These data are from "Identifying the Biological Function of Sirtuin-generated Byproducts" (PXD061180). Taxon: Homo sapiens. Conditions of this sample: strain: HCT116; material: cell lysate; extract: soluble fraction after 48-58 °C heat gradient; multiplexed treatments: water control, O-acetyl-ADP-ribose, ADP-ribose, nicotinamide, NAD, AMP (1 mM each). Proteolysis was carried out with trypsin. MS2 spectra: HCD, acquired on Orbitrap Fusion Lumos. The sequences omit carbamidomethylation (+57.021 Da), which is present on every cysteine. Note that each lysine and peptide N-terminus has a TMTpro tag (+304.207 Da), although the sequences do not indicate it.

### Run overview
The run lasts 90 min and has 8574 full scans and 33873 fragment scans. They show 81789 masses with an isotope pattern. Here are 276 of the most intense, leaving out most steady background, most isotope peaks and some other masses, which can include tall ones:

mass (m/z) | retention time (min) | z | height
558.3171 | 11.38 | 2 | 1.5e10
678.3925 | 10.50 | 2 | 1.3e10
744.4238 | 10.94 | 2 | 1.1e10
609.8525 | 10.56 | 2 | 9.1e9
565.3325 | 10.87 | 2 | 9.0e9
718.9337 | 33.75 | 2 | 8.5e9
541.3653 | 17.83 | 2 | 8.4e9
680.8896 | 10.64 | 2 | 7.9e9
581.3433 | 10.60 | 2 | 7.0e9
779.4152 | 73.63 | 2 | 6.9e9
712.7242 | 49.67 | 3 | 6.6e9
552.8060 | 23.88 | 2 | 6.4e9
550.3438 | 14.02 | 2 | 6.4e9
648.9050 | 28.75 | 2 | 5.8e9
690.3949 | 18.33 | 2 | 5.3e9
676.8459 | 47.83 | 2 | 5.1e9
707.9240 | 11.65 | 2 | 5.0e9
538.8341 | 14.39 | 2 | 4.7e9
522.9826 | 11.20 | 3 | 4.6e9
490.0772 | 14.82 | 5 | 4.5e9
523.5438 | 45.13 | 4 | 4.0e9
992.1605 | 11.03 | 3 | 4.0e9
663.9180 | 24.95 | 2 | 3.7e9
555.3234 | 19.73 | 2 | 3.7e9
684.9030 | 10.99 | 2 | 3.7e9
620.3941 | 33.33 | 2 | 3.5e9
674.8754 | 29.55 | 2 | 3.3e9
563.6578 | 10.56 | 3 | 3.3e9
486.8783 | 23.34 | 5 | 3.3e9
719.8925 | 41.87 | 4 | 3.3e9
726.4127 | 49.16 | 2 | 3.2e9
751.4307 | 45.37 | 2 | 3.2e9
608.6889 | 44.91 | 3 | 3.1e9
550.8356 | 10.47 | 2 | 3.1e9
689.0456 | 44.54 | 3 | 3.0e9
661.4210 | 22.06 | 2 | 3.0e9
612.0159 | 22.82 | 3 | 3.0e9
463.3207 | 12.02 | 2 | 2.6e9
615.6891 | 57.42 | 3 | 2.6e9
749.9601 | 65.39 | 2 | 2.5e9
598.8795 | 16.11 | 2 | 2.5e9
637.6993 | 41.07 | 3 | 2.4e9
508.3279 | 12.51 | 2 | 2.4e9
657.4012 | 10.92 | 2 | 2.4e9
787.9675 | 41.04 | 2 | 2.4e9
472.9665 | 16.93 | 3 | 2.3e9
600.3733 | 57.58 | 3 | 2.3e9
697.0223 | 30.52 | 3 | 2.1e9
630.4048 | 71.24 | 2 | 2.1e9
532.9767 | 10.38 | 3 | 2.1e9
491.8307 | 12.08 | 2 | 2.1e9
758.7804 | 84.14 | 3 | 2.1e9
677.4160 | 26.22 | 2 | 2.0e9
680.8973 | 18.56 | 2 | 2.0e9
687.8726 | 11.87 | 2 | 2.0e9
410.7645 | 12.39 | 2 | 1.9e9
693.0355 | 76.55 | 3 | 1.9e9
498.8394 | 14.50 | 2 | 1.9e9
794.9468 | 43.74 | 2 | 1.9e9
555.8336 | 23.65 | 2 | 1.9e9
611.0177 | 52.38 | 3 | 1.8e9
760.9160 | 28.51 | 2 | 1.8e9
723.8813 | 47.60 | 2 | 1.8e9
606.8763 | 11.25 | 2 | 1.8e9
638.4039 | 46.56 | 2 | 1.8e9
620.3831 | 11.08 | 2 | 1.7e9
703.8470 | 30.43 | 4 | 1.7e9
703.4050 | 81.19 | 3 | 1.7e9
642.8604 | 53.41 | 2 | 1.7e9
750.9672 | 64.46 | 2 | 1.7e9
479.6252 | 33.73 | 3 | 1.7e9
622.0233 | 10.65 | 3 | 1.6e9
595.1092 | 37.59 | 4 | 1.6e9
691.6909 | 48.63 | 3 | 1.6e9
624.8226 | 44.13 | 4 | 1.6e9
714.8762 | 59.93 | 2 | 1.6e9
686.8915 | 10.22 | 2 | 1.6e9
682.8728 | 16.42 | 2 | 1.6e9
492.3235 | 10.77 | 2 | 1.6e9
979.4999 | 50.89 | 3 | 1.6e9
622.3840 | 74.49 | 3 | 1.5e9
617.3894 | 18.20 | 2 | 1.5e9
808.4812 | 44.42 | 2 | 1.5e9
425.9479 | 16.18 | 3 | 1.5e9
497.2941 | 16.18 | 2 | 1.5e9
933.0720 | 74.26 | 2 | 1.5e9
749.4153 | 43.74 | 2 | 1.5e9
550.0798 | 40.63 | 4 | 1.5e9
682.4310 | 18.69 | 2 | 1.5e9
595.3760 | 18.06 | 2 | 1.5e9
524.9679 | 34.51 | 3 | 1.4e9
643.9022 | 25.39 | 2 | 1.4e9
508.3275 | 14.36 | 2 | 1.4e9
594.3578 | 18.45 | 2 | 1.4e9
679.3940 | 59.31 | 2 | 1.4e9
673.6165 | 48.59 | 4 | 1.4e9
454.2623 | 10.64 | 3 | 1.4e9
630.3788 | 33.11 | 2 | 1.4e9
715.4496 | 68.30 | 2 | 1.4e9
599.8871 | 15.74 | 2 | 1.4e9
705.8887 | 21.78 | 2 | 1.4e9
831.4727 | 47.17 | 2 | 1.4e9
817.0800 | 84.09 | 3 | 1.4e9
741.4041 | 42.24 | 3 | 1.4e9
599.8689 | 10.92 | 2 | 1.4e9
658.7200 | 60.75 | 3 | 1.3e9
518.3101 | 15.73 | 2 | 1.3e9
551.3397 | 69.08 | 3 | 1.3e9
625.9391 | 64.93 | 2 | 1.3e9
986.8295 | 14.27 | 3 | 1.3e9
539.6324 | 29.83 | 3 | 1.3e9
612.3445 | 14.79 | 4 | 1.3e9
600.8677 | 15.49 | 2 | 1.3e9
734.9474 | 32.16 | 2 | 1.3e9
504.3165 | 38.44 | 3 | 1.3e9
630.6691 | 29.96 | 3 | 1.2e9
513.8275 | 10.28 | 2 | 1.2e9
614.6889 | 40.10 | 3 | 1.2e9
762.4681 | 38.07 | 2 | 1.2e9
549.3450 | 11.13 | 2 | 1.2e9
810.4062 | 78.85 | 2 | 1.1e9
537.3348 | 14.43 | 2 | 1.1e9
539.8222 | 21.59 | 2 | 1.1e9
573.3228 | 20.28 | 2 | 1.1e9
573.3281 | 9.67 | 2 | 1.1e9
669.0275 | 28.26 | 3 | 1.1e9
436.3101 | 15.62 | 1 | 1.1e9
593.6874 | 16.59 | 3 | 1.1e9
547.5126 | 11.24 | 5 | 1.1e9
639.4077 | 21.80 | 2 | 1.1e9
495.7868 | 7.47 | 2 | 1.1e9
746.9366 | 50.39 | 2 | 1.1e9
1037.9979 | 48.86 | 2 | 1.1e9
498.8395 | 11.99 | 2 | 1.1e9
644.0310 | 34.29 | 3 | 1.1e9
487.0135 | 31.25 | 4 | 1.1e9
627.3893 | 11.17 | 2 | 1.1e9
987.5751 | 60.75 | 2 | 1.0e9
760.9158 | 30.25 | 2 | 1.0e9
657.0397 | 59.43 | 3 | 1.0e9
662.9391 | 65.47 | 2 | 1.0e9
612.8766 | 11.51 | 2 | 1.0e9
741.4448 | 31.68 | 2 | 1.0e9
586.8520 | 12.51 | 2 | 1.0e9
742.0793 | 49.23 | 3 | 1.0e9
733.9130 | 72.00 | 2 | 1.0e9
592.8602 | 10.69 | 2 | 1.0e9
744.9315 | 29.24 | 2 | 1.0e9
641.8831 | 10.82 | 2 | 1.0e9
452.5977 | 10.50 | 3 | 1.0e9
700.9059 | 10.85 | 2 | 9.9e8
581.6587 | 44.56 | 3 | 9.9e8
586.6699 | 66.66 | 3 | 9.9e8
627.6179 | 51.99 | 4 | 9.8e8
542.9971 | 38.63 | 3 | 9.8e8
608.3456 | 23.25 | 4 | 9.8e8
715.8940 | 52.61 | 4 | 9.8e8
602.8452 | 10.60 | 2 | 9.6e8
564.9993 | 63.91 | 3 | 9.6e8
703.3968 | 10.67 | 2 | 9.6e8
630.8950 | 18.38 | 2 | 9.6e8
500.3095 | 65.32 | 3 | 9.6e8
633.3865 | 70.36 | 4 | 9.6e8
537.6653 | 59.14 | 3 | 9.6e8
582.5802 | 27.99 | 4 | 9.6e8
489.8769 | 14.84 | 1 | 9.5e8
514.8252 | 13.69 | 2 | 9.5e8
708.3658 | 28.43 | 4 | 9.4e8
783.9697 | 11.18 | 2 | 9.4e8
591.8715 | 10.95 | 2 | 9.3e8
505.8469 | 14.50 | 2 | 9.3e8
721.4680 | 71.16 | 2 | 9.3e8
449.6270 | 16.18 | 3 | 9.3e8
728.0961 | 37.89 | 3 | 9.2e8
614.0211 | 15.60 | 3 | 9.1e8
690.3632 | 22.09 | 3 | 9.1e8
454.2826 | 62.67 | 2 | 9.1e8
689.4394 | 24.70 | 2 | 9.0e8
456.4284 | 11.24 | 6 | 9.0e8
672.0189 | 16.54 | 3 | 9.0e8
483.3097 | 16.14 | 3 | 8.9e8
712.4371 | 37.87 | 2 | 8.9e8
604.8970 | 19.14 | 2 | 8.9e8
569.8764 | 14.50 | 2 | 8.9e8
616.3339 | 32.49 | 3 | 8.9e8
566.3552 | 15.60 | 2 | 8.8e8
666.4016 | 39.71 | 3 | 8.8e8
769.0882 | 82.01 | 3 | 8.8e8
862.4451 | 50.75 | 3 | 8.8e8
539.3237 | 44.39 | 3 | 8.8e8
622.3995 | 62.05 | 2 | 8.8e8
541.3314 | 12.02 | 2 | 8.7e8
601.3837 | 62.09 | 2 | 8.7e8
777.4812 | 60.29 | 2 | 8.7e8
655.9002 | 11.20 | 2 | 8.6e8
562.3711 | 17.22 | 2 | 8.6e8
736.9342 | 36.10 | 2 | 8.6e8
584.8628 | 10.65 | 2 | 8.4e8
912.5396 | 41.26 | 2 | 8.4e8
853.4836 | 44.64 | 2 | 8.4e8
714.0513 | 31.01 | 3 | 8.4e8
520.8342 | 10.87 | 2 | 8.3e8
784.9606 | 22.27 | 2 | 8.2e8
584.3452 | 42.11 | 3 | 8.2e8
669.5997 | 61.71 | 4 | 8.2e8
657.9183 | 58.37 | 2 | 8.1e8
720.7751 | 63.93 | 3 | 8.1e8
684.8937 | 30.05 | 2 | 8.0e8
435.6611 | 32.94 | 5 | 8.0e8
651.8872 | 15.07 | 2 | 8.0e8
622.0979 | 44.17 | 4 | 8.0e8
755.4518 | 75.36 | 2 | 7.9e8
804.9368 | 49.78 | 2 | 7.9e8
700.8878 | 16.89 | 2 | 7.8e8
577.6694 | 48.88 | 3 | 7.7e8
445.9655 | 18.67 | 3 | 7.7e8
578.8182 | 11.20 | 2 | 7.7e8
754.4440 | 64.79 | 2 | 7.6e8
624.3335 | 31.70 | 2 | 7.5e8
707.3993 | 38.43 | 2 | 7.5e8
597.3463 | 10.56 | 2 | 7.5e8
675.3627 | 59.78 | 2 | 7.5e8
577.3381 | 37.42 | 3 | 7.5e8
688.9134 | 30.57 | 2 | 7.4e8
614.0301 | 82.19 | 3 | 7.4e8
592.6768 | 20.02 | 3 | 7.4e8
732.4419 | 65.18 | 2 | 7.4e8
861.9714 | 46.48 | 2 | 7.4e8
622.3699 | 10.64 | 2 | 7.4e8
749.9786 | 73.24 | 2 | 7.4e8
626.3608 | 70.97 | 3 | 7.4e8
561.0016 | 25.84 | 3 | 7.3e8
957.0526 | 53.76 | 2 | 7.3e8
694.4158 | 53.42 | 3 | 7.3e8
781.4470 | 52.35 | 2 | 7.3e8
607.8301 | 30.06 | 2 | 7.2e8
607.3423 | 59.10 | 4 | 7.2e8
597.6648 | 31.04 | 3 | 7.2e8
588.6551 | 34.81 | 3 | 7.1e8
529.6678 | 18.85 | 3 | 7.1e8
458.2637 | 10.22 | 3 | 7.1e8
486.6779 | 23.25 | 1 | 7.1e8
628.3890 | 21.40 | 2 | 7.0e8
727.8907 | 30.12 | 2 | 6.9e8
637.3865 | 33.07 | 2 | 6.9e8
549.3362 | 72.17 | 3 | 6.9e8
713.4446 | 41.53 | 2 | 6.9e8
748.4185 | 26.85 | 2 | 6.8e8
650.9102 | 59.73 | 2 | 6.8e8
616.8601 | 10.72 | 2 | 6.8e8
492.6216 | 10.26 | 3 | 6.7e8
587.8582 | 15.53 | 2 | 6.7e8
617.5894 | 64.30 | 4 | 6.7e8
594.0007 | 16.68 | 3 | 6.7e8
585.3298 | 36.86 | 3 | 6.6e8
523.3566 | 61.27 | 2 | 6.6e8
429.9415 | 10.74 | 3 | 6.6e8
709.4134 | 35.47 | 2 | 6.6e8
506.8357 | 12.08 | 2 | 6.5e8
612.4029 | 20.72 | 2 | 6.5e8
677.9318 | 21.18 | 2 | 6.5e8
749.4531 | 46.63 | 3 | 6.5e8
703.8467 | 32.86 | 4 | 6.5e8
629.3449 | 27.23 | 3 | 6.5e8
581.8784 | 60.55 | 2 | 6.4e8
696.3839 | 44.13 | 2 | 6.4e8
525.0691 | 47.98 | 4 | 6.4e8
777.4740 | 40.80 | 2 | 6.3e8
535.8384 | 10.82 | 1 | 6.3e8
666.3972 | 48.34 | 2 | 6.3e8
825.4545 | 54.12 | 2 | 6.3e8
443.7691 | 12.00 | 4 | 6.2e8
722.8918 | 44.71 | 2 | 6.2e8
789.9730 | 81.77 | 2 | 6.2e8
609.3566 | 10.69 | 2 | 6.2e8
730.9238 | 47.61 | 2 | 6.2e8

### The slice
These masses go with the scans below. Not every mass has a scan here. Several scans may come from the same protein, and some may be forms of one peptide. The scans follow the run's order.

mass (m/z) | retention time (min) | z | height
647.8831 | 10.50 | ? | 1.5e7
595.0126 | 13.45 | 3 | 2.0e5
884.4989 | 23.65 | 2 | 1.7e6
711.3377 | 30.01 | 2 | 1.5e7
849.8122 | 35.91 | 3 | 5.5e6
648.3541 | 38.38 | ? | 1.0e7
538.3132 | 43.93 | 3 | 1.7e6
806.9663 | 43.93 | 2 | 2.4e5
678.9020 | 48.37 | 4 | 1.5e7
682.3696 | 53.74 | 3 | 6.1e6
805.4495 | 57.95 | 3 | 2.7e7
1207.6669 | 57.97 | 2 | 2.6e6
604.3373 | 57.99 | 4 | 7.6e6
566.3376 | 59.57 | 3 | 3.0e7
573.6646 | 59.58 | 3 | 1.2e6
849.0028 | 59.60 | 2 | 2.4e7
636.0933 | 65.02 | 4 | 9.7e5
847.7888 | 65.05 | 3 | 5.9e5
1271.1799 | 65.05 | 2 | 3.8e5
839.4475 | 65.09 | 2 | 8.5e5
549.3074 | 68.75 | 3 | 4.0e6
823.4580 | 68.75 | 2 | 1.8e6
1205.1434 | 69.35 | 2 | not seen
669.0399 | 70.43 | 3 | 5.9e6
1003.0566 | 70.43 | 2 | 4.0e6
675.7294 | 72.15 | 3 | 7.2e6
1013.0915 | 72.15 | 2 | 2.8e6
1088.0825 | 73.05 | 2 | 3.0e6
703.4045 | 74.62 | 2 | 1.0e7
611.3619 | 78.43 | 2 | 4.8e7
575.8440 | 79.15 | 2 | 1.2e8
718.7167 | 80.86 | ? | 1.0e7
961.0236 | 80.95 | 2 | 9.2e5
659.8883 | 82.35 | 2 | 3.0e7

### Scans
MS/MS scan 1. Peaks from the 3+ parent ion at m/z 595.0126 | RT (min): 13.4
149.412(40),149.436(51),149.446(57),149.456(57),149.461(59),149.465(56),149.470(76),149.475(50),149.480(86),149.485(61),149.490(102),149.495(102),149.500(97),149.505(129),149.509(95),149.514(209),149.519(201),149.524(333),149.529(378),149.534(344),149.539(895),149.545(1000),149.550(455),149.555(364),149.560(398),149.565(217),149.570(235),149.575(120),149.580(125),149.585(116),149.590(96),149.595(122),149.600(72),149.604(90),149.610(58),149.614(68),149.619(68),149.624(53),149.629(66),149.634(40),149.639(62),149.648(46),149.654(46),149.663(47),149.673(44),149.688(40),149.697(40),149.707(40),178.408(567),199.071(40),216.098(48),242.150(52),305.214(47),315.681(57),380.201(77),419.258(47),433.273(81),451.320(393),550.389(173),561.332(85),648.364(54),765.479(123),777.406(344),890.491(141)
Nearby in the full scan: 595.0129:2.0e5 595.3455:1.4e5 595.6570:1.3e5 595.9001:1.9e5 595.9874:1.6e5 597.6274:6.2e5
Peptide: QQSELQSQVK
ID confidence: high, 90%
Protein: Isoform 2 of Nebulette (NEBL, O76041-2)
Labelled peaks:
y1	451.32
y2	550.39
y4	765.48
b1	433.27
b2	561.33
b3	648.36
b4	777.41
b5	890.49
whole tag	305.21

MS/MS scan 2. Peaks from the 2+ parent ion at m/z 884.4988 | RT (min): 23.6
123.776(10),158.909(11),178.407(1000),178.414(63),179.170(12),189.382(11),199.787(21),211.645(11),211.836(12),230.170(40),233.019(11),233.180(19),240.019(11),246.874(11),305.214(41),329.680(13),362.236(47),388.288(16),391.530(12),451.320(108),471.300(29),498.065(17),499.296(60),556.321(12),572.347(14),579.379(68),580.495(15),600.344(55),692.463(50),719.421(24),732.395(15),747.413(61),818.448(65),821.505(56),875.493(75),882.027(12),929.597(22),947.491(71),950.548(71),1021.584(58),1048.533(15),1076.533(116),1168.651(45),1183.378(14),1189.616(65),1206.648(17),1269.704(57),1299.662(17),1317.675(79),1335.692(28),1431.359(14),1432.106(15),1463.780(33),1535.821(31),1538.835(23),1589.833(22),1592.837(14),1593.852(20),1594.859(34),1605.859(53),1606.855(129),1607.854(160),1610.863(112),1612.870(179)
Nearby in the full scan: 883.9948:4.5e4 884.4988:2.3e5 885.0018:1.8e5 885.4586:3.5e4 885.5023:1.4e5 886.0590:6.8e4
Peptide: GHTFAEELQK
ID confidence: very high, 99%
Protein: Corrinoid adenosyltransferase MMAB (MMAB, Q96EY8)
Labelled peaks:
y1	451.32
y2	579.38
y3	692.46
y4	821.51
y5	950.55
y6	1021.58
y7	1168.65
y8	1269.70
b1	362.24
b2	499.30
b3	600.34
b4	747.41
b5	818.45
b6	947.49
b7	1076.53
b8	1189.62
b9	1317.68
b9-H2O	1299.66
a2	471.30
a3	572.35
a4	719.42
a7	1048.53
precursor-H2O++	875.49
whole tag	305.21

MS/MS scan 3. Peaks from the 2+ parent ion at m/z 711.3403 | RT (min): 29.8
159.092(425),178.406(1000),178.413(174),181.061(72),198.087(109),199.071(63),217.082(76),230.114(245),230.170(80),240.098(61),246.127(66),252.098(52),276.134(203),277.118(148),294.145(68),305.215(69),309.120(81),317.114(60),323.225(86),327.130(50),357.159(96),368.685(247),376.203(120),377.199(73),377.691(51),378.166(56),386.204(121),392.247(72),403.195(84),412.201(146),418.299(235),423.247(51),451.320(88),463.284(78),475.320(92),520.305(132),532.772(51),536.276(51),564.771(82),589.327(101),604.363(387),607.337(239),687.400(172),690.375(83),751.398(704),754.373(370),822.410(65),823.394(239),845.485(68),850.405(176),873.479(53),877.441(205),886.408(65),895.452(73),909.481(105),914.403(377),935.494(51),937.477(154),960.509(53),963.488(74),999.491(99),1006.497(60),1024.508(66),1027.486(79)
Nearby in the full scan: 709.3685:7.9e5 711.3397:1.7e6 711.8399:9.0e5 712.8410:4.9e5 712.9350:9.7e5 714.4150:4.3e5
Peptide: SAGSM[+15.9949]CITQF
ID confidence: very high, 99%
Protein: Chromatin assembly factor 1 subunit A (CHAF1A, Q13111)
Labelled peaks:
y2	294.15
b1	392.25
b2	463.28
b3	520.31
b4	607.34
b5	754.37
b6	914.40
b7	1027.49
y2-H2O	276.13
y2-NH3	277.12
y3-NH3	378.17
b4-H2O	589.33
b5-CH4SO	690.38
b6-CH4SO	850.41
b7-CH4SO	963.49
a6	886.41
a7	999.49
whole tag	305.22

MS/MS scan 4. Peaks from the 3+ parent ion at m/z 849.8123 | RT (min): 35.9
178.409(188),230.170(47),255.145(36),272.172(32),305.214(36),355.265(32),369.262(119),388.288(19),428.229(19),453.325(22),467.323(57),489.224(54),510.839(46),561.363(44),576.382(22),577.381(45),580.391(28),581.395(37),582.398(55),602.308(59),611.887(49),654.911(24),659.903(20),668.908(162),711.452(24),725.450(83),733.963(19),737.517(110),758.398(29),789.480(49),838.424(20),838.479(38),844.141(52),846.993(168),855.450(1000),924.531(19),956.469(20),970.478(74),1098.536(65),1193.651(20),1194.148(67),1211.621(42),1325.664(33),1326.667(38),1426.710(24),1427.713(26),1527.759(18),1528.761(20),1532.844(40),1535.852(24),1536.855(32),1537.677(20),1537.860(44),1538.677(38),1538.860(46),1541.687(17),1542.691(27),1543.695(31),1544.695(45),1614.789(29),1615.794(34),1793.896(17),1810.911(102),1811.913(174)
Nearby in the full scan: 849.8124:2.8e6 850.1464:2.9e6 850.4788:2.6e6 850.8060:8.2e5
Peptide: KPVSTTNLQDPGVLGCPR
ID confidence: very high, 99%
Protein: Nuclear pore complex protein Nup205 (NUP205, Q92621)
Labelled peaks:
y2	272.17
y4	489.22
y5	602.31
y7	758.40
y8	855.45
y8++	428.23
y9	970.48
y10	1098.54
y11	1211.62
y12	1325.66
y13	1426.71
y14	1527.76
y15	1614.79
y17	1810.91
b1	737.52
b1++	369.26
b3++	467.32
b4++	510.84
b5++	561.36
b6++	611.89
b7++	668.91
b8++	725.45
b9++	789.48
b10++	846.99
y2-NH3	255.15
y8-NH3	838.42
y17-NH3	1793.90
b7-H2O++	659.90
b10-NH3++	838.48
precursor-NH3+++	844.14
whole tag	305.21
y12 isotope	1326.67
y13 isotope	1427.71
y14 isotope	1528.76
y15 isotope	1615.79
y17 isotope	1811.91

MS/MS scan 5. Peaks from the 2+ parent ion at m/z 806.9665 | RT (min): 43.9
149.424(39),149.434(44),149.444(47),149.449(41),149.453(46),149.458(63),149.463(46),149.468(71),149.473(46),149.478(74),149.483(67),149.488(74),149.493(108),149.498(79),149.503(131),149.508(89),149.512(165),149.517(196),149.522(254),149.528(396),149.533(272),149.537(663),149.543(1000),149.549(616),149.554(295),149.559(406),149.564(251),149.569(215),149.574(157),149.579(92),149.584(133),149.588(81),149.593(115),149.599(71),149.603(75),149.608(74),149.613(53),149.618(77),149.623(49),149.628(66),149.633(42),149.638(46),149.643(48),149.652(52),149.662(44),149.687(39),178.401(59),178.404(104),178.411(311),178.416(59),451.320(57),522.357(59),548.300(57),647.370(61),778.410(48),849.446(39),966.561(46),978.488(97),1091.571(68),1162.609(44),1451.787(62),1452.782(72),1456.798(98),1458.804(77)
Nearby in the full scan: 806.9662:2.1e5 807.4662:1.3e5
Peptide: NEVMAELAK
ID confidence: high, 85%
Alternative assignments: anything else (very low, 15%)
Protein: Glutaredoxin-3 (GLRX3, O76003)
Labelled peaks:
y1	451.32
y2	522.36
y6	966.56
b2	548.30
b3	647.37
b4	778.41
b5	849.45
b6	978.49
b7	1091.57
b8	1162.61

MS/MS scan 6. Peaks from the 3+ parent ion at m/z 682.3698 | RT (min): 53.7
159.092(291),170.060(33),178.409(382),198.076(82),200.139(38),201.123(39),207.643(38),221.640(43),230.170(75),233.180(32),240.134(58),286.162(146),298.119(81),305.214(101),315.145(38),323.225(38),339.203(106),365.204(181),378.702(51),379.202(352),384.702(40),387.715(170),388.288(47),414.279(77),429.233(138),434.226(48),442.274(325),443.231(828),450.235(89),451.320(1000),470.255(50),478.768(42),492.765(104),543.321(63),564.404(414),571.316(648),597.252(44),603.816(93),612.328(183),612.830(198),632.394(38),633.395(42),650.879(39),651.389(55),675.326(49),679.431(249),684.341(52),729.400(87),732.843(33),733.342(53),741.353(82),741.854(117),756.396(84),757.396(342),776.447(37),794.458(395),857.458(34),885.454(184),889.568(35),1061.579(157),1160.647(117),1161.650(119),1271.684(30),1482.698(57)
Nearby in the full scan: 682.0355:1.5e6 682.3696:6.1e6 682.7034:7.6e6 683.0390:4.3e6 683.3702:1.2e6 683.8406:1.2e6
Peptide: HEWQVN[-17.0265]GLDDIK
ID confidence: moderate, 70%
Alternative assignments: anything else (very low, 30%)
Protein: Cofilin-2 (CFL2, Q9Y281), if the peptide is right
Labelled peaks:
y1	451.32
y2	564.40
y3	679.43
y4	794.46
y7	1061.58
y8	1160.65
b1	442.27
b1++	221.64
b2	571.32
b2++	286.16
b3	757.40
b3++	379.20
b4	885.45
b4++	443.23
b5++	492.77
b10++	741.35
y4-H2O	776.45
y9-NH3	1271.68
b4-H2O++	434.23
b9-NH3++	675.33
b10-NH3++	732.84
a1	414.28
a2	543.32
a3	729.40
a4	857.46
WQ internal	315.15
imm(W)	159.09
whole tag	305.21
b10-NH3++ isotope	733.34
b10++ isotope	741.85
y8 isotope	1161.65

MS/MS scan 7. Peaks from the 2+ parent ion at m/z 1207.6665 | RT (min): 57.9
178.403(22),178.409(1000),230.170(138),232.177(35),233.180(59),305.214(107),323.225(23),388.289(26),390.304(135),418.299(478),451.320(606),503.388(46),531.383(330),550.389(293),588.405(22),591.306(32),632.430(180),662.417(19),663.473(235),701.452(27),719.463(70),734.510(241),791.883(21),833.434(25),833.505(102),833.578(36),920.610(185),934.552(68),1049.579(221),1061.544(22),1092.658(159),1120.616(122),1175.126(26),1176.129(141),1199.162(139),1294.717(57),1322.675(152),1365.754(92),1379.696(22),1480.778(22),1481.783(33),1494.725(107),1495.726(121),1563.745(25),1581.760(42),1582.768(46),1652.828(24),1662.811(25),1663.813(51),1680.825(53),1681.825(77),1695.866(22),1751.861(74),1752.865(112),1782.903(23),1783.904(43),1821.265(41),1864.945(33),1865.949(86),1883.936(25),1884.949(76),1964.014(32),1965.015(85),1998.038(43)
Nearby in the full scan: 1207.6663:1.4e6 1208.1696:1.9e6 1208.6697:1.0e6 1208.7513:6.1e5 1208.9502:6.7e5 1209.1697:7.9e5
Peptide: LITSNTDASDGDSVALVK
ID confidence: very high, 99%
Protein: Golgin subfamily B member 1 (GOLGB1, Q14789)
Labelled peaks:
y1	451.32
y2	550.39
y3	663.47
y4	734.51
y5	833.58
y6	920.61
y8	1092.66
y10	1294.72
y11	1365.75
y12	1480.78
y14	1695.87
y15	1782.90
y16	1883.94
b1	418.30
b2	531.38
b3	632.43
b4	719.46
b5	833.51
b6	934.55
b7	1049.58
b8	1120.62
b10	1322.68
b11	1379.70
b12	1494.73
b13	1581.76
b14	1680.83
b15	1751.86
b16	1864.95
b17	1964.01
y16-H2O	1865.95
b4-H2O	701.45
b13-H2O	1563.75
b14-H2O	1662.81
a1	390.30
a2	503.39
a14	1652.83
precursor-NH3++	1199.16
whole tag	305.21
y12 isotope	1481.78
b12 isotope	1495.73
b13 isotope	1582.77
b14 isotope	1681.83
b15 isotope	1752.87
y15 isotope	1783.90

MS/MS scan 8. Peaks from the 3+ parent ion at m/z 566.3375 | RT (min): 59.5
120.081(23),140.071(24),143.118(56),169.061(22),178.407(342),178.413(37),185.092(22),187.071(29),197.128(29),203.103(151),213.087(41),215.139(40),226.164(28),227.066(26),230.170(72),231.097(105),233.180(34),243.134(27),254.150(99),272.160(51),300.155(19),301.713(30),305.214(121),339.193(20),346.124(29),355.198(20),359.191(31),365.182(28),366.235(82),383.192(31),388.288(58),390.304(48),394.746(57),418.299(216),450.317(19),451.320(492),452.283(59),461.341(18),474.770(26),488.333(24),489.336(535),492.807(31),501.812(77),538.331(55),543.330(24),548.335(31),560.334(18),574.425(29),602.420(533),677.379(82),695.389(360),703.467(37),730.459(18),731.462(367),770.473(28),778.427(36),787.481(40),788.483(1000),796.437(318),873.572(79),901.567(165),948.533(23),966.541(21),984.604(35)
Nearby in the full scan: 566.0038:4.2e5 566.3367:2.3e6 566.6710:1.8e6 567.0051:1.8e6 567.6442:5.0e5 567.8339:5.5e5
Peptide: LALEGLTEDK
ID confidence: very high, 99%
Protein: Golgin subfamily B member 1 (GOLGB1, Q14789)
Labelled peaks:
y1	451.32
y1++	226.16
y3	695.39
y4	796.44
y6	966.54
b1	418.30
b2	489.34
b3	602.42
b4	731.46
b5	788.48
b6	901.57
y2-H2O	548.34
y3-H2O	677.38
y3-H2O++	339.19
y4-H2O	778.43
y6-H2O	948.53
y6-H2O++	474.77
b5-H2O	770.47
b7-H2O	984.60
a1	390.30
a2	461.34
a3	574.43
a4	703.47
a6	873.57
precursor-H2O+++	560.33
EG-H2O internal	169.06
EG internal	187.07
LT-H2O internal	197.13
TE-CO internal	203.10
TE-H2O internal	213.09
LT internal	215.14
TE internal	231.10
LE internal	243.13
GLT-H2O internal	254.15
GLT internal	272.16
LEG internal	300.16
TED internal	346.12
whole tag	305.21

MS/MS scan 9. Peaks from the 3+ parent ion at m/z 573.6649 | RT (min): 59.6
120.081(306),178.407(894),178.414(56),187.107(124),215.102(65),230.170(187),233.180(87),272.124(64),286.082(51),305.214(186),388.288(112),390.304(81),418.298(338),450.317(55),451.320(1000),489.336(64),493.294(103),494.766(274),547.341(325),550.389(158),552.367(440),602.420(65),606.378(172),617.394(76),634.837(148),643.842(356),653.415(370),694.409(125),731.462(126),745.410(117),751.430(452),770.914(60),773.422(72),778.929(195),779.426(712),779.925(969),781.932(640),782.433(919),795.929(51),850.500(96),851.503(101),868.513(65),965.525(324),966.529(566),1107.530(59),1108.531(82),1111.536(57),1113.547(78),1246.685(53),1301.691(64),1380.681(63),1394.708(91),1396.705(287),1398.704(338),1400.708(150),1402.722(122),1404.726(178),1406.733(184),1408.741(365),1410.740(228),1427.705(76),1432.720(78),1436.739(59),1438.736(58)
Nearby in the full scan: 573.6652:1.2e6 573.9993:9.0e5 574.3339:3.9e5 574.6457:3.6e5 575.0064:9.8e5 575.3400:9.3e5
Peptide: LALEGLTEDK with a sodium ion in place of a proton (+21.982 Da); the site is not settled
ID confidence: low, 40%
Alternative assignments: anything else (low, 60%)
Protein: Golgin subfamily B member 1 (GOLGB1, Q14789), if the peptide is right
Labelled peaks:
y1	451.32
y6++	494.77
y9	1301.69
b1	418.30
b2	489.34
b3	602.42
b4	731.46
a1	390.30
whole tag	305.21

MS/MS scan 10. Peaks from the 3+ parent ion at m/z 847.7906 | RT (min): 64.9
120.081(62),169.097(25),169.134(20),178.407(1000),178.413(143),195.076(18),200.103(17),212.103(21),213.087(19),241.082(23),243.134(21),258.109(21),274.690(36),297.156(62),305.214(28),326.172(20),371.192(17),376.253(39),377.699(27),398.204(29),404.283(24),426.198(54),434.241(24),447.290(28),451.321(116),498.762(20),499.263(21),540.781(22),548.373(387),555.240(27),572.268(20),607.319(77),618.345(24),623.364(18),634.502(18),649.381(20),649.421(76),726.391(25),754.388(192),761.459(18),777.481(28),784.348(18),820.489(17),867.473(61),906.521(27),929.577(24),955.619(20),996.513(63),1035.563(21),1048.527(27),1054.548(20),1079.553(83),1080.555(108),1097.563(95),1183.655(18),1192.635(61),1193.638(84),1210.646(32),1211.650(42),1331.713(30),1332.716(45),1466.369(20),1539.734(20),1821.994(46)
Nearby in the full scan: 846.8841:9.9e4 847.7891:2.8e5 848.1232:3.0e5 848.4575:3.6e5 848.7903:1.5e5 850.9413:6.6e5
Peptide: AACFLETLPAQEEQTPK
ID confidence: very high, 99%
Protein: Chromatin assembly factor 1 subunit A (CHAF1A, Q13111)
Labelled peaks:
y1	451.32
y2	548.37
y2++	274.69
y3	649.42
y4	777.48
y5	906.52
y6	1035.56
y9	1331.71
b1	376.25
b2	447.29
b3	607.32
b4	754.39
b5	867.47
b6	996.51
b7	1097.56
b8	1210.65
b7-H2O	1079.55
b8-H2O	1192.64
a4	726.39
PAQ internal	297.16
PAQE internal	426.20
PAQEE internal	555.24
imm(F)	120.08
whole tag	305.21
b7-H2O isotope	1080.56
b8-H2O isotope	1193.64
b8 isotope	1211.65
y9 isotope	1332.72

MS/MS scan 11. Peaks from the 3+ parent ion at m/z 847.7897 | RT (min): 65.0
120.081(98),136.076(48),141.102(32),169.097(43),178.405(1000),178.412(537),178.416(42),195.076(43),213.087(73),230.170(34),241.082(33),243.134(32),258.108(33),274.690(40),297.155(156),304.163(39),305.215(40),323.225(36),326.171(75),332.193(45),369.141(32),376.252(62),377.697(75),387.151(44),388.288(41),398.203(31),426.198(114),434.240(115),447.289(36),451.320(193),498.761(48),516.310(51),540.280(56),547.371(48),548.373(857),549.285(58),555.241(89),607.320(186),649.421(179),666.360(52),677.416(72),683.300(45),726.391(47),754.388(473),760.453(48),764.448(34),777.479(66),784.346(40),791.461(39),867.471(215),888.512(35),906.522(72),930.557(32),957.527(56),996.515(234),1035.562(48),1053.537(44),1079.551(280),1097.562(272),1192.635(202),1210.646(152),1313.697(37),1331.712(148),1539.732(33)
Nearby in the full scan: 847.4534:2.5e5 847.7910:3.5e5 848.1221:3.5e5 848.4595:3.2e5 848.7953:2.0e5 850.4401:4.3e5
The same precursor as scan 10 and at about the same time. The peaks in common include scan 10's y1, y2, y2++, y3, y4, y5, y6 and y9.
Peptide: AACFLETLPAQEEQTPK
ID confidence: very high, 99%
Protein: Chromatin assembly factor 1 subunit A (CHAF1A, Q13111)
Labelled peaks:
y1	451.32
y2	548.37
y2++	274.69
y3	649.42
y4	777.48
y5	906.52
y6	1035.56
y9	1331.71
y9++	666.36
b1	376.25
b2	447.29
b3	607.32
b4	754.39
b5	867.47
b6	996.52
b7	1097.56
b8	1210.65
y4-NH3	760.45
y5-H2O	888.51
y9-H2O	1313.70
b7-H2O	1079.55
b8-H2O	1192.64
a4	726.39
PA-CO internal	141.10
PA internal	169.10
LE internal	243.13
QE internal	258.11
PAQ internal	297.16
QEE-H2O internal	369.14
QEE internal	387.15
PAQE internal	426.20
PAQEE internal	555.24
PAQEEQ internal	683.30
imm(F)	120.08
whole tag	305.22

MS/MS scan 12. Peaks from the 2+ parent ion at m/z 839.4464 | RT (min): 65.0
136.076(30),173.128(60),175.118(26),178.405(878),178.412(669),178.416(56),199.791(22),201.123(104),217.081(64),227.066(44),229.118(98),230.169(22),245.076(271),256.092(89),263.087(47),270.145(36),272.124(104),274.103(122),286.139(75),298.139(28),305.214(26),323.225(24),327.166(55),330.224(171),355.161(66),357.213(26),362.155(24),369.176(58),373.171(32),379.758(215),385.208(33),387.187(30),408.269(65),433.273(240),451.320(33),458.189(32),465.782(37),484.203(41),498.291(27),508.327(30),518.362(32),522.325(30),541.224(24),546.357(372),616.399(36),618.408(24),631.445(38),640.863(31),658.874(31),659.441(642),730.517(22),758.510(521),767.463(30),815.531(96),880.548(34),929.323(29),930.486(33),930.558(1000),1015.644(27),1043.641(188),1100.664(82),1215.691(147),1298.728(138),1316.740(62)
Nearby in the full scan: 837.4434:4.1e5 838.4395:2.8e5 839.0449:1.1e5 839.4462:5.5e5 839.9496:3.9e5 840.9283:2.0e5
Peptide: QILVGDIGDTVED
ID confidence: very high, 99%
Protein: Cofilin-2 (CFL2, Q9Y281)
Labelled peaks:
y2	263.09
y3	362.16
b1	433.27
b2	546.36
b3	659.44
b4	758.51
b5	815.53
b6	930.56
b7	1043.64
b8	1100.66
b9	1215.69
b10	1316.74
y2-H2O	245.08
b10-H2O	1298.73
a2	518.36
a3	631.45
a4	730.52
a7	1015.64
TV-CO internal	173.13
TV internal	201.12
DT internal	217.08
DI internal	229.12
GDT-H2O internal	256.09
VGD internal	272.12
GDT internal	274.10
GDI internal	286.14
GDTV internal	373.17
LVGD internal	385.21
IGDT internal	387.19
whole tag	305.21

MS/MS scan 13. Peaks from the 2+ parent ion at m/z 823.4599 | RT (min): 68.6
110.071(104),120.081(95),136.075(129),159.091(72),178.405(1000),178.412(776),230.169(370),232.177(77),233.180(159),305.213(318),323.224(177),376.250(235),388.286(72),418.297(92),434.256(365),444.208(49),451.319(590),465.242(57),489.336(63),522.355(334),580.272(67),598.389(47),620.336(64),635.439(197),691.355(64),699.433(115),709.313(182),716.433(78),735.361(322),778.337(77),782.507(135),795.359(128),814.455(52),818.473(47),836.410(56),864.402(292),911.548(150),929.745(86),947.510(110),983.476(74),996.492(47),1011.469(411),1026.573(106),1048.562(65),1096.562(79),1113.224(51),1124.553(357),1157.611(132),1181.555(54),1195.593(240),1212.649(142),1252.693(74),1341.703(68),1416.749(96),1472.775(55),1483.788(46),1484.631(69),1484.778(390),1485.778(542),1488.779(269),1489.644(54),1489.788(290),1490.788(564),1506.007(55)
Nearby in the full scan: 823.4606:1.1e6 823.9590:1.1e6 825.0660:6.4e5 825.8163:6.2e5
Peptide: EWDEFLAK
ID confidence: very high, 99%
Protein: Chromatin assembly factor 1 subunit A (CHAF1A, Q13111)
Labelled peaks:
y1	451.32
y2	522.36
y3	635.44
y4	782.51
y5	911.55
y6	1026.57
y7	1212.65
b1	434.26
b2	620.34
b3	735.36
b4	864.40
b5	1011.47
b6	1124.55
b7	1195.59
a4	836.41
a5	983.48
a6	1096.56
precursor-H2O++	814.46
imm(F)	120.08
imm(W)	159.09
whole tag	305.21

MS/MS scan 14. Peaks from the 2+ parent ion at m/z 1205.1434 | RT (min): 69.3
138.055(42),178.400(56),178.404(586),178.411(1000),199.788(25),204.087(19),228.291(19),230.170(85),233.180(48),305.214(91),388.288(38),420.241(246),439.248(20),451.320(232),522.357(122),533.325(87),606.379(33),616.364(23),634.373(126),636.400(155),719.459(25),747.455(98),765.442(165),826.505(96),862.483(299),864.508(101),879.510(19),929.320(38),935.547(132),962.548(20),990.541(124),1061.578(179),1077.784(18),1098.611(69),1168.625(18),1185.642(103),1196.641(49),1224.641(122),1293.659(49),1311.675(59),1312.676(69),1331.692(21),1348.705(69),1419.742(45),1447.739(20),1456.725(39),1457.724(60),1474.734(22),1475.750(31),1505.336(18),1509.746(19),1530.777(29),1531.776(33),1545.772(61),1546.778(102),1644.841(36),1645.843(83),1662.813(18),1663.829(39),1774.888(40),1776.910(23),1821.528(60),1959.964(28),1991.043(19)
Peptide: DLTLDQAYSYAVENAK
ID confidence: very high, 99%
Protein: Tryptophan--tRNA ligase, cytoplasmic (WARS1, P23381)
Labelled peaks:
y1	451.32
y2	522.36
y3	636.40
y4	765.44
y5	864.51
y6	935.55
y7	1098.61
y8	1185.64
y9	1348.71
y10	1419.74
y12	1662.81
b1	420.24
b2	533.33
b3	634.37
b4	747.46
b5	862.48
b6	990.54
b7	1061.58
b8	1224.64
b9	1311.68
b10	1474.73
b11	1545.77
b12	1644.84
y8-NH3	1168.63
y11-NH3	1530.78
b3-H2O	616.36
b9-H2O	1293.66
b10-H2O	1456.73
a3	606.38
a4	719.46
a6	962.55
a8	1196.64
whole tag	305.21
b9 isotope	1312.68
b10-H2O isotope	1457.72
b10 isotope	1475.75
y11-NH3 isotope	1531.78
b11 isotope	1546.78

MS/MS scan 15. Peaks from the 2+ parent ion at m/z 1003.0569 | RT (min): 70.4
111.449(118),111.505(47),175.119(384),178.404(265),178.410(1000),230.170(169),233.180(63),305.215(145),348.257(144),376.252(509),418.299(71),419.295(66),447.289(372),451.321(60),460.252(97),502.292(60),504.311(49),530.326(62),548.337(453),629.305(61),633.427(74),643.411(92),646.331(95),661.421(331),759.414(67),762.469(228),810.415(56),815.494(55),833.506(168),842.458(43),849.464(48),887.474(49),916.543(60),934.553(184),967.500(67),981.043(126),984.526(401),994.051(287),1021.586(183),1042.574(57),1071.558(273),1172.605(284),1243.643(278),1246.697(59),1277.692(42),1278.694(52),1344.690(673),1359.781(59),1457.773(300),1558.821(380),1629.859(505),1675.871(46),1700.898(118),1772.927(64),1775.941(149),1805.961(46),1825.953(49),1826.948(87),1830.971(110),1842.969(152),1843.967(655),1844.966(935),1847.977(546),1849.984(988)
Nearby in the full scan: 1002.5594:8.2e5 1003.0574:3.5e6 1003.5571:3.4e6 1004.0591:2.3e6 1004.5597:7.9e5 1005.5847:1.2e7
Peptide: AATITATSPGALWGLDR
ID confidence: very high, 99%
Protein: cAMP-dependent protein kinase type II-beta regulatory subunit (PRKAR2B, P31323)
Labelled peaks:
y1	175.12
y4	460.25
y5	646.33
y6	759.41
y8	887.47
y9	984.53
y10	1071.56
y11	1172.61
y12	1243.64
y13	1344.69
y14	1457.77
y15	1558.82
y16	1629.86
b1	376.25
b2	447.29
b3	548.34
b4	661.42
b5	762.47
b6	833.51
b7	934.55
b8	1021.59
b11	1246.70
b12	1359.78
y5-NH3	629.31
y9-NH3	967.50
b3-H2O	530.33
b4-H2O	643.41
b6-H2O	815.49
b7-H2O	916.54
a1	348.26
a2	419.30
a4	633.43
precursor-H2O++	994.05
whole tag	305.22

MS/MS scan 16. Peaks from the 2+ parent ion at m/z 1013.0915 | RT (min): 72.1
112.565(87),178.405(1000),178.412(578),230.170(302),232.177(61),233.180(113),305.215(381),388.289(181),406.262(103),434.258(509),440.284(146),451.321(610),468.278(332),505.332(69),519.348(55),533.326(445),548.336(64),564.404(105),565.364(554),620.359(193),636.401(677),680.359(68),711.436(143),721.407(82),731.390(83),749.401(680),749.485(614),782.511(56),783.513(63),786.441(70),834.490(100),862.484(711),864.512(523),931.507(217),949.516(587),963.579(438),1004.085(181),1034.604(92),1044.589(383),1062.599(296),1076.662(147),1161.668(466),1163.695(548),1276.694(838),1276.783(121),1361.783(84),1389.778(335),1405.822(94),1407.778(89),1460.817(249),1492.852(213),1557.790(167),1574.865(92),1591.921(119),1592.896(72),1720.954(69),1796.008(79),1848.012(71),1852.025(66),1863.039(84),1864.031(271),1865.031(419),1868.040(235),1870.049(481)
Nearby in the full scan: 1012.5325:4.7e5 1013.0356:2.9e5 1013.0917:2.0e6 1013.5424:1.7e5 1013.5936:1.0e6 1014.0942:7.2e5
Peptide: EVSEISIVDIANK
ID confidence: very high, 99%
Protein: Golgin subfamily B member 1 (GOLGB1, Q14789)
Labelled peaks:
y1	451.32
y2	565.36
y3	636.40
y4	749.49
y5	864.51
y6	963.58
y7	1076.66
y8	1163.70
y9	1276.78
y10	1405.82
y11	1492.85
y12	1591.92
b1	434.26
b2	533.33
b3	620.36
b4	749.40
b5	862.48
b6	949.52
b7	1062.60
b8	1161.67
b9	1276.69
b10	1389.78
b11	1460.82
b12	1574.87
y2-NH3	548.34
b4-H2O	731.39
b6-H2O	931.51
b7-H2O	1044.59
a1	406.26
a2	505.33
a4	721.41
a5	834.49
a7	1034.60
a10	1361.78
precursor-H2O++	1004.09
whole tag	305.22

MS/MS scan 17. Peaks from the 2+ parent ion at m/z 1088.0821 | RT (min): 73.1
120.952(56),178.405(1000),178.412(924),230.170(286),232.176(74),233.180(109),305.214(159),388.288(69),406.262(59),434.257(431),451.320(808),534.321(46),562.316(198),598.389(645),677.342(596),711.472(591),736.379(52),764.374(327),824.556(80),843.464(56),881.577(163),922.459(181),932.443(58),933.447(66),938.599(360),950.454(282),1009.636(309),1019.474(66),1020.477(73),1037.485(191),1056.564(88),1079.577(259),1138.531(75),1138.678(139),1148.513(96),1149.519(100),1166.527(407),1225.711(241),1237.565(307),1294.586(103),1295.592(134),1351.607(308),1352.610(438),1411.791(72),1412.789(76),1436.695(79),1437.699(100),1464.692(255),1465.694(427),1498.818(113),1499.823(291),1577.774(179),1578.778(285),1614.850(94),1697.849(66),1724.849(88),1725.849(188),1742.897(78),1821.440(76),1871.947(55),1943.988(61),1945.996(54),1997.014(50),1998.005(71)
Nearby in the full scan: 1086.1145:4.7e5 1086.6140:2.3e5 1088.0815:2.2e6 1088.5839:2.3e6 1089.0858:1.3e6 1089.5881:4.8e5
Peptide: EQDSWSEAGGILFK
ID confidence: very high, 99%
Protein: Chromatin assembly factor 1 subunit A (CHAF1A, Q13111)
Labelled peaks:
y1	451.32
y2	598.39
y3	711.47
y4	824.56
y5	881.58
y6	938.60
y7	1009.64
y8	1138.68
y9	1225.71
y10	1411.79
y11	1498.82
b1	434.26
b2	562.32
b3	677.34
b4	764.37
b5	950.45
b6	1037.49
b7	1166.53
b8	1237.57
b9	1294.59
b10	1351.61
b11	1464.69
b12	1577.77
b13	1724.85
b5-H2O	932.44
b6-H2O	1019.47
b7-H2O	1148.51
a1	406.26
a2	534.32
a4	736.38
a5	922.46
a7	1138.53
a11	1436.70
precursor-NH3++	1079.58
whole tag	305.21
b5-H2O isotope	933.45
b6-H2O isotope	1020.48
b7-H2O isotope	1149.52
b9 isotope	1295.59
b10 isotope	1352.61
y10 isotope	1412.79
a11 isotope	1437.70
b11 isotope	1465.69
b12 isotope	1578.78

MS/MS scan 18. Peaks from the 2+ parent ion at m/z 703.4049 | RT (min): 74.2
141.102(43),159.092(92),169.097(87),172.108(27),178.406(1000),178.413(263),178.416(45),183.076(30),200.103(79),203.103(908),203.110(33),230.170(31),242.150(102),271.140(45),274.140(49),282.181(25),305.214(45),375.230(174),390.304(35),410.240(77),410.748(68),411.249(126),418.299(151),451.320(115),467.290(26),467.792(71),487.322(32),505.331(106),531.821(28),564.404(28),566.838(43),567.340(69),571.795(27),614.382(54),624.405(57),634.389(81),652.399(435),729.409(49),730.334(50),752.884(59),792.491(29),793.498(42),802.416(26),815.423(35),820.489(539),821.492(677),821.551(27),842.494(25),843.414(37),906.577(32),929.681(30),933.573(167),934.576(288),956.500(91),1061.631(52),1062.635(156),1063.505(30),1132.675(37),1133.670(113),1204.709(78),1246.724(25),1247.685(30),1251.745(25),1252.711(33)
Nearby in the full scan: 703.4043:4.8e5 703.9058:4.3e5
Peptide: ISFPAIQAAPS
ID confidence: very high, 99%
Protein: Tryptophan--tRNA ligase, cytoplasmic (WARS1, P23381)
Labelled peaks:
y2	203.10
y3	274.14
b1	418.30
b2	505.33
b3	652.40
b5	820.49
b6	933.57
b7	1061.63
b8	1132.68
b2-H2O	487.32
b3-H2O	634.39
a1	390.30
a3	624.41
a5	792.49
QAA internal	271.14
PAI internal	282.18
PAIQ internal	410.24
whole tag	305.21

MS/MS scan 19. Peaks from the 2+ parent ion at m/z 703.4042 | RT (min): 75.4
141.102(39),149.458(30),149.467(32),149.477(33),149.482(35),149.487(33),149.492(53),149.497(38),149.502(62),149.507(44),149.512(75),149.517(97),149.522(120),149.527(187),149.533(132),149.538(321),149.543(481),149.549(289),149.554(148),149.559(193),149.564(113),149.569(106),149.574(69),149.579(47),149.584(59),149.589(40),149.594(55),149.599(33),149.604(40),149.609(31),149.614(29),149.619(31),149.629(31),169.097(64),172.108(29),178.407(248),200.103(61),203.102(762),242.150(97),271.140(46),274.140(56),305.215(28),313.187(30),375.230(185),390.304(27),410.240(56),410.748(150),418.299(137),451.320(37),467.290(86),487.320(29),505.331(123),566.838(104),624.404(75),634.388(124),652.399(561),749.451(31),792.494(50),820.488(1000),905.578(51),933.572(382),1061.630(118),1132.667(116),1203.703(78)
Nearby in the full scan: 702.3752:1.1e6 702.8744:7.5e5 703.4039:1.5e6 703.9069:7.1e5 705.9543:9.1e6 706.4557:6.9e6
Same precursor as scan 18. The peaks in common include scan 18's b2, b3, b5, b6, b7, b8, y2 and y3.
Peptide: ISFPAIQAAPS
ID confidence: very high, 99%
Protein: Tryptophan--tRNA ligase, cytoplasmic (WARS1, P23381)
Labelled peaks:
y2	203.10
y3	274.14
b1	418.30
b2	505.33
b3	652.40
b4	749.45
b5	820.49
b6	933.57
b7	1061.63
b8	1132.67
b9	1203.70
b2-H2O	487.32
b3-H2O	634.39
a1	390.30
a3	624.40
a5	792.49
a6	905.58
PA-CO internal	141.10
PA internal	169.10
QA-CO internal	172.11
QA internal	200.10
IQ internal	242.15
QAA internal	271.14
AIQ internal	313.19
PAIQ internal	410.24
whole tag	305.22

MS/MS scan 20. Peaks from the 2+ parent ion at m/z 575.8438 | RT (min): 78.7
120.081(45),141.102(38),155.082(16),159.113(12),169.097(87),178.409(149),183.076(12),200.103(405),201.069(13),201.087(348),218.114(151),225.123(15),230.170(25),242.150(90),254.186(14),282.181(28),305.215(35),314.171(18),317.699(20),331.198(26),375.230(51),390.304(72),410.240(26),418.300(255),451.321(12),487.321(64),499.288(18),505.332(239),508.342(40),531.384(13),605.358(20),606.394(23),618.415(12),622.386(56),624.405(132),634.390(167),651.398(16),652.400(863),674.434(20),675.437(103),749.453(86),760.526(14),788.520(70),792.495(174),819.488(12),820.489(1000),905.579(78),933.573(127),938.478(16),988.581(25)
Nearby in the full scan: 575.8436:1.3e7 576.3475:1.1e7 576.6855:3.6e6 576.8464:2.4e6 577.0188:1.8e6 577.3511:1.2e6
Compared with scan 19, this peptide measures about 255.12 Da lighter. Shared peaks include that scan's b1, b2, b3, b4, b5 and b6.
Peptide: ISFPAIQA
ID confidence: very high, 99%
Protein: Tryptophan--tRNA ligase, cytoplasmic (WARS1, P23381)
Labelled peaks:
y2	218.11
y3	331.20
y5	499.29
b1	418.30
b2	505.33
b3	652.40
b4	749.45
b5	820.49
b6	933.57
y2-H2O	200.10
y2-NH3	201.09
y3-NH3	314.17
b2-H2O	487.32
b3-H2O	634.39
a1	390.30
a3	624.41
a5	792.50
a6	905.58
PA-CO internal	141.10
PA internal	169.10
IQ internal	242.15
PAI internal	282.18
PAIQ internal	410.24
imm(F)	120.08
whole tag	305.22

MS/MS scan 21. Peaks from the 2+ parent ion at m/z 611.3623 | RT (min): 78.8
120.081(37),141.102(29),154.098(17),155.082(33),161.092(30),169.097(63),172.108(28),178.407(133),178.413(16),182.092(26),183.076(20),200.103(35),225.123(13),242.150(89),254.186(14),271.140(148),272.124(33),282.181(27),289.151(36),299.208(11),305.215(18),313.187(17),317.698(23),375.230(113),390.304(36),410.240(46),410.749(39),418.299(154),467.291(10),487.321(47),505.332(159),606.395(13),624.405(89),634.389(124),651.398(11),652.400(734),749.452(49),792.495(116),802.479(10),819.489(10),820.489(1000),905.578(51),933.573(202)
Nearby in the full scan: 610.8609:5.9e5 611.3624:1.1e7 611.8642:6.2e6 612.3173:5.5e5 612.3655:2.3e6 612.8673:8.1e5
Compared with scan 20, the neutral mass is about 71.04 Da heavier. Recurring here: that scan's b1, b2, b3, b4, b5 and b6. Moved by the same mass: scan 20's y2 to 289.15 (y3 here).
Peptide: ISFPAIQAA
ID confidence: very high, 99%
Protein: Tryptophan--tRNA ligase, cytoplasmic (WARS1, P23381)
Labelled peaks:
y2	161.09
y3	289.15
b1	418.30
b2	505.33
b3	652.40
b4	749.45
b5	820.49
b6	933.57
y3-H2O	271.14
y3-NH3	272.12
b2-H2O	487.32
b3-H2O	634.39
b5-H2O	802.48
a1	390.30
a3	624.41
a5	792.50
a6	905.58
PA-CO internal	141.10
PA internal	169.10
QA-CO internal	172.11
QA internal	200.10
IQ internal	242.15
PAI internal	282.18
AIQ internal	313.19
PAIQ internal	410.24
imm(F)	120.08
whole tag	305.22

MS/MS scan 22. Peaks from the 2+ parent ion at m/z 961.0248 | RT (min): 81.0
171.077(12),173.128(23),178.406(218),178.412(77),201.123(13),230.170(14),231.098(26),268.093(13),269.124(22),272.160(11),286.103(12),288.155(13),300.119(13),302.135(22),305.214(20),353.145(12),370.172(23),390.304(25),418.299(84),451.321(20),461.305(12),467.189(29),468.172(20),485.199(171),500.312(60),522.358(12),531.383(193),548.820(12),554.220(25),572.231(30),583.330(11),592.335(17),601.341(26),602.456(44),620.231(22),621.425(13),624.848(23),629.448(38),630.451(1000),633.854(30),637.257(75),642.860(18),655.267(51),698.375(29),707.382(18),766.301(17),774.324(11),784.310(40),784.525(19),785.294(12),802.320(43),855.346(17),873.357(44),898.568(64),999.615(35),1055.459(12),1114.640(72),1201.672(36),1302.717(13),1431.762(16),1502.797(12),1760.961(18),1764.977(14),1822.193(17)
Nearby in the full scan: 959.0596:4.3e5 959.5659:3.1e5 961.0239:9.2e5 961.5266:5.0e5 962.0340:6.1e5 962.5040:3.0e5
Peptide: ILVPGNTDSTEALSLS
ID confidence: very high, 99%
Protein: Mediator of RNA polymerase II transcription subunit 18 (MED18, Q9BUE0)
Labelled peaks:
b1	418.30
b2	531.38
b3	630.45
b5	784.53
b6	898.57
b7	999.62
b8	1114.64
b9	1201.67
b10	1302.72
b11	1431.76
b12	1502.80
y2-H2O	201.12
y3-H2O	288.16
a1	390.30
a3	602.46
TE internal	231.10
PGN internal	269.12
ALS internal	272.16
TEA internal	302.14
PGNT internal	370.17
PGNTD internal	485.20
PGNTDS internal	572.23
whole tag	305.21

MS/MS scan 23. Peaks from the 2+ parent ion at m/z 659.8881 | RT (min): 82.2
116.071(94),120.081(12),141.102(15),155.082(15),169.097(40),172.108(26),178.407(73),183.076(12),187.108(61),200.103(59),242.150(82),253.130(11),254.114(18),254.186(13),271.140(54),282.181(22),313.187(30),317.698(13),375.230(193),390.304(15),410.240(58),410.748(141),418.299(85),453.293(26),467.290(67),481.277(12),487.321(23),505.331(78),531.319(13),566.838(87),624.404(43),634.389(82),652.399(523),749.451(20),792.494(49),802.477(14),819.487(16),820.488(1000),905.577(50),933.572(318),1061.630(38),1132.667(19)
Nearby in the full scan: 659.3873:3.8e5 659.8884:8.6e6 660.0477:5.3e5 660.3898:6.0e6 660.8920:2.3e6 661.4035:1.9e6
Compared with scan 19, this peptide measures about 87.03 Da lighter. Shared peaks include scan 19's b1, b2, b3, b4, b5, b6, b7 and b8. Shifted by that mass: that scan's y2 to 116.07 (y1 here), y3 to 187.11 (y2 here).
Peptide: ISFPAIQAAP
ID confidence: very high, 99%
Protein: Tryptophan--tRNA ligase, cytoplasmic (WARS1, P23381)
Labelled peaks:
y1	116.07
y2	187.11
b1	418.30
b2	505.33
b3	652.40
b4	749.45
b5	820.49
b6	933.57
b7	1061.63
b8	1132.67
y2-H2O	169.10
b2-H2O	487.32
b3-H2O	634.39
b5-H2O	802.48
a1	390.30
a3	624.40
a5	792.49
a6	905.58
QA-CO internal	172.11
QA internal	200.10
IQ internal	242.15
QAA internal	271.14
PAI internal	282.18
AIQ internal	313.19
PAIQ internal	410.24
PAIQA internal	481.28
imm(F)	120.08

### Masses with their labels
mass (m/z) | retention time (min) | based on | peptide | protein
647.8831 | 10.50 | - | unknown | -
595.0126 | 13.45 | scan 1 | QQSELQSQVK | NEBL
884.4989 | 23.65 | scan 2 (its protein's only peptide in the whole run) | GHTFAEELQK | MMAB (rests on one peptide)
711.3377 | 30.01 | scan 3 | SAGSM[+15.9949]CITQF | CHAF1A
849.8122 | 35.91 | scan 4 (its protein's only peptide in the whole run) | KPVSTTNLQDPGVLGCPR | NUP205 (rests on one peptide)
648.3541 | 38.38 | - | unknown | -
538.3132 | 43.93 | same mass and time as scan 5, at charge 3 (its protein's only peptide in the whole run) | NEVMAELAK | GLRX3 (rests on one peptide)
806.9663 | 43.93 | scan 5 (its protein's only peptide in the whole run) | NEVMAELAK | GLRX3 (rests on one peptide)
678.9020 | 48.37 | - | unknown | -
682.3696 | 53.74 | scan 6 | HEWQVN[-17.0265]GLDDIK (uncertain) | CFL2, if the peptide is right
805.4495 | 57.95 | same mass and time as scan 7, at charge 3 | LITSNTDASDGDSVALVK | GOLGB1
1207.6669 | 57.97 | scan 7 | LITSNTDASDGDSVALVK | GOLGB1
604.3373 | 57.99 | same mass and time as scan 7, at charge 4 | LITSNTDASDGDSVALVK | GOLGB1
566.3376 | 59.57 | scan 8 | LALEGLTEDK | GOLGB1
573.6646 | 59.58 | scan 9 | LALEGLTEDK plus a sodium ion in place of a proton (+21.982 Da), site not determined (only a guess) | GOLGB1, if the peptide is right
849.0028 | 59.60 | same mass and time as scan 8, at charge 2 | LALEGLTEDK | GOLGB1
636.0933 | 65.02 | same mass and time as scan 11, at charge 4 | AACFLETLPAQEEQTPK | CHAF1A
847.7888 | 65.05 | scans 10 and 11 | AACFLETLPAQEEQTPK | CHAF1A
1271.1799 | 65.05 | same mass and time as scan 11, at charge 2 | AACFLETLPAQEEQTPK | CHAF1A
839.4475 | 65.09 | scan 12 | QILVGDIGDTVED | CFL2
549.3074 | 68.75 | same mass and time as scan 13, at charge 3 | EWDEFLAK | CHAF1A
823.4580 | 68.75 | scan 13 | EWDEFLAK | CHAF1A
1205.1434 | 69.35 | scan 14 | DLTLDQAYSYAVENAK | WARS1
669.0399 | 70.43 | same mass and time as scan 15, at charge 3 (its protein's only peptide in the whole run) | AATITATSPGALWGLDR | PRKAR2B (rests on one peptide)
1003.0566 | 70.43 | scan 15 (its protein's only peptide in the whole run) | AATITATSPGALWGLDR | PRKAR2B (rests on one peptide)
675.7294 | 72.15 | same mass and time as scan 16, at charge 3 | EVSEISIVDIANK | GOLGB1
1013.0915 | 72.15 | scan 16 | EVSEISIVDIANK | GOLGB1
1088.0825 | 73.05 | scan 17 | EQDSWSEAGGILFK | CHAF1A
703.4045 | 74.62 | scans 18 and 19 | ISFPAIQAAPS | WARS1
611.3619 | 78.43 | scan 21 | ISFPAIQAA | WARS1
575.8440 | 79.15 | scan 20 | ISFPAIQA | WARS1
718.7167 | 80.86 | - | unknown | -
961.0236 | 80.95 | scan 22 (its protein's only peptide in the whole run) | ILVPGNTDSTEALSLS | MED18 (rests on one peptide)
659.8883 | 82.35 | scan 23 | ISFPAIQAAP | WARS1

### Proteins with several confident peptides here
- Scans 3, 10, 11, 13 and 17: 4 peptides of Chromatin assembly factor 1 subunit A (CHAF1A, Q13111). These scans cover residues 221-234, 667-674, 708-724 and 873-882 of its 956 residues.
- Scans 7, 8 and 16: 3 peptides of Golgin subfamily B member 1 (GOLGB1, Q14789). These scans cover residues 523-535, 1125-1142 and 1574-1583 of its 3259 residues. Scan 9 may belong here too.
- Scans 14, 18, 19, 20, 21 and 23: 5 peptides of Tryptophan--tRNA ligase, cytoplasmic (WARS1, P23381). These scans cover residues 205-220 and 278-288 of its 471 residues.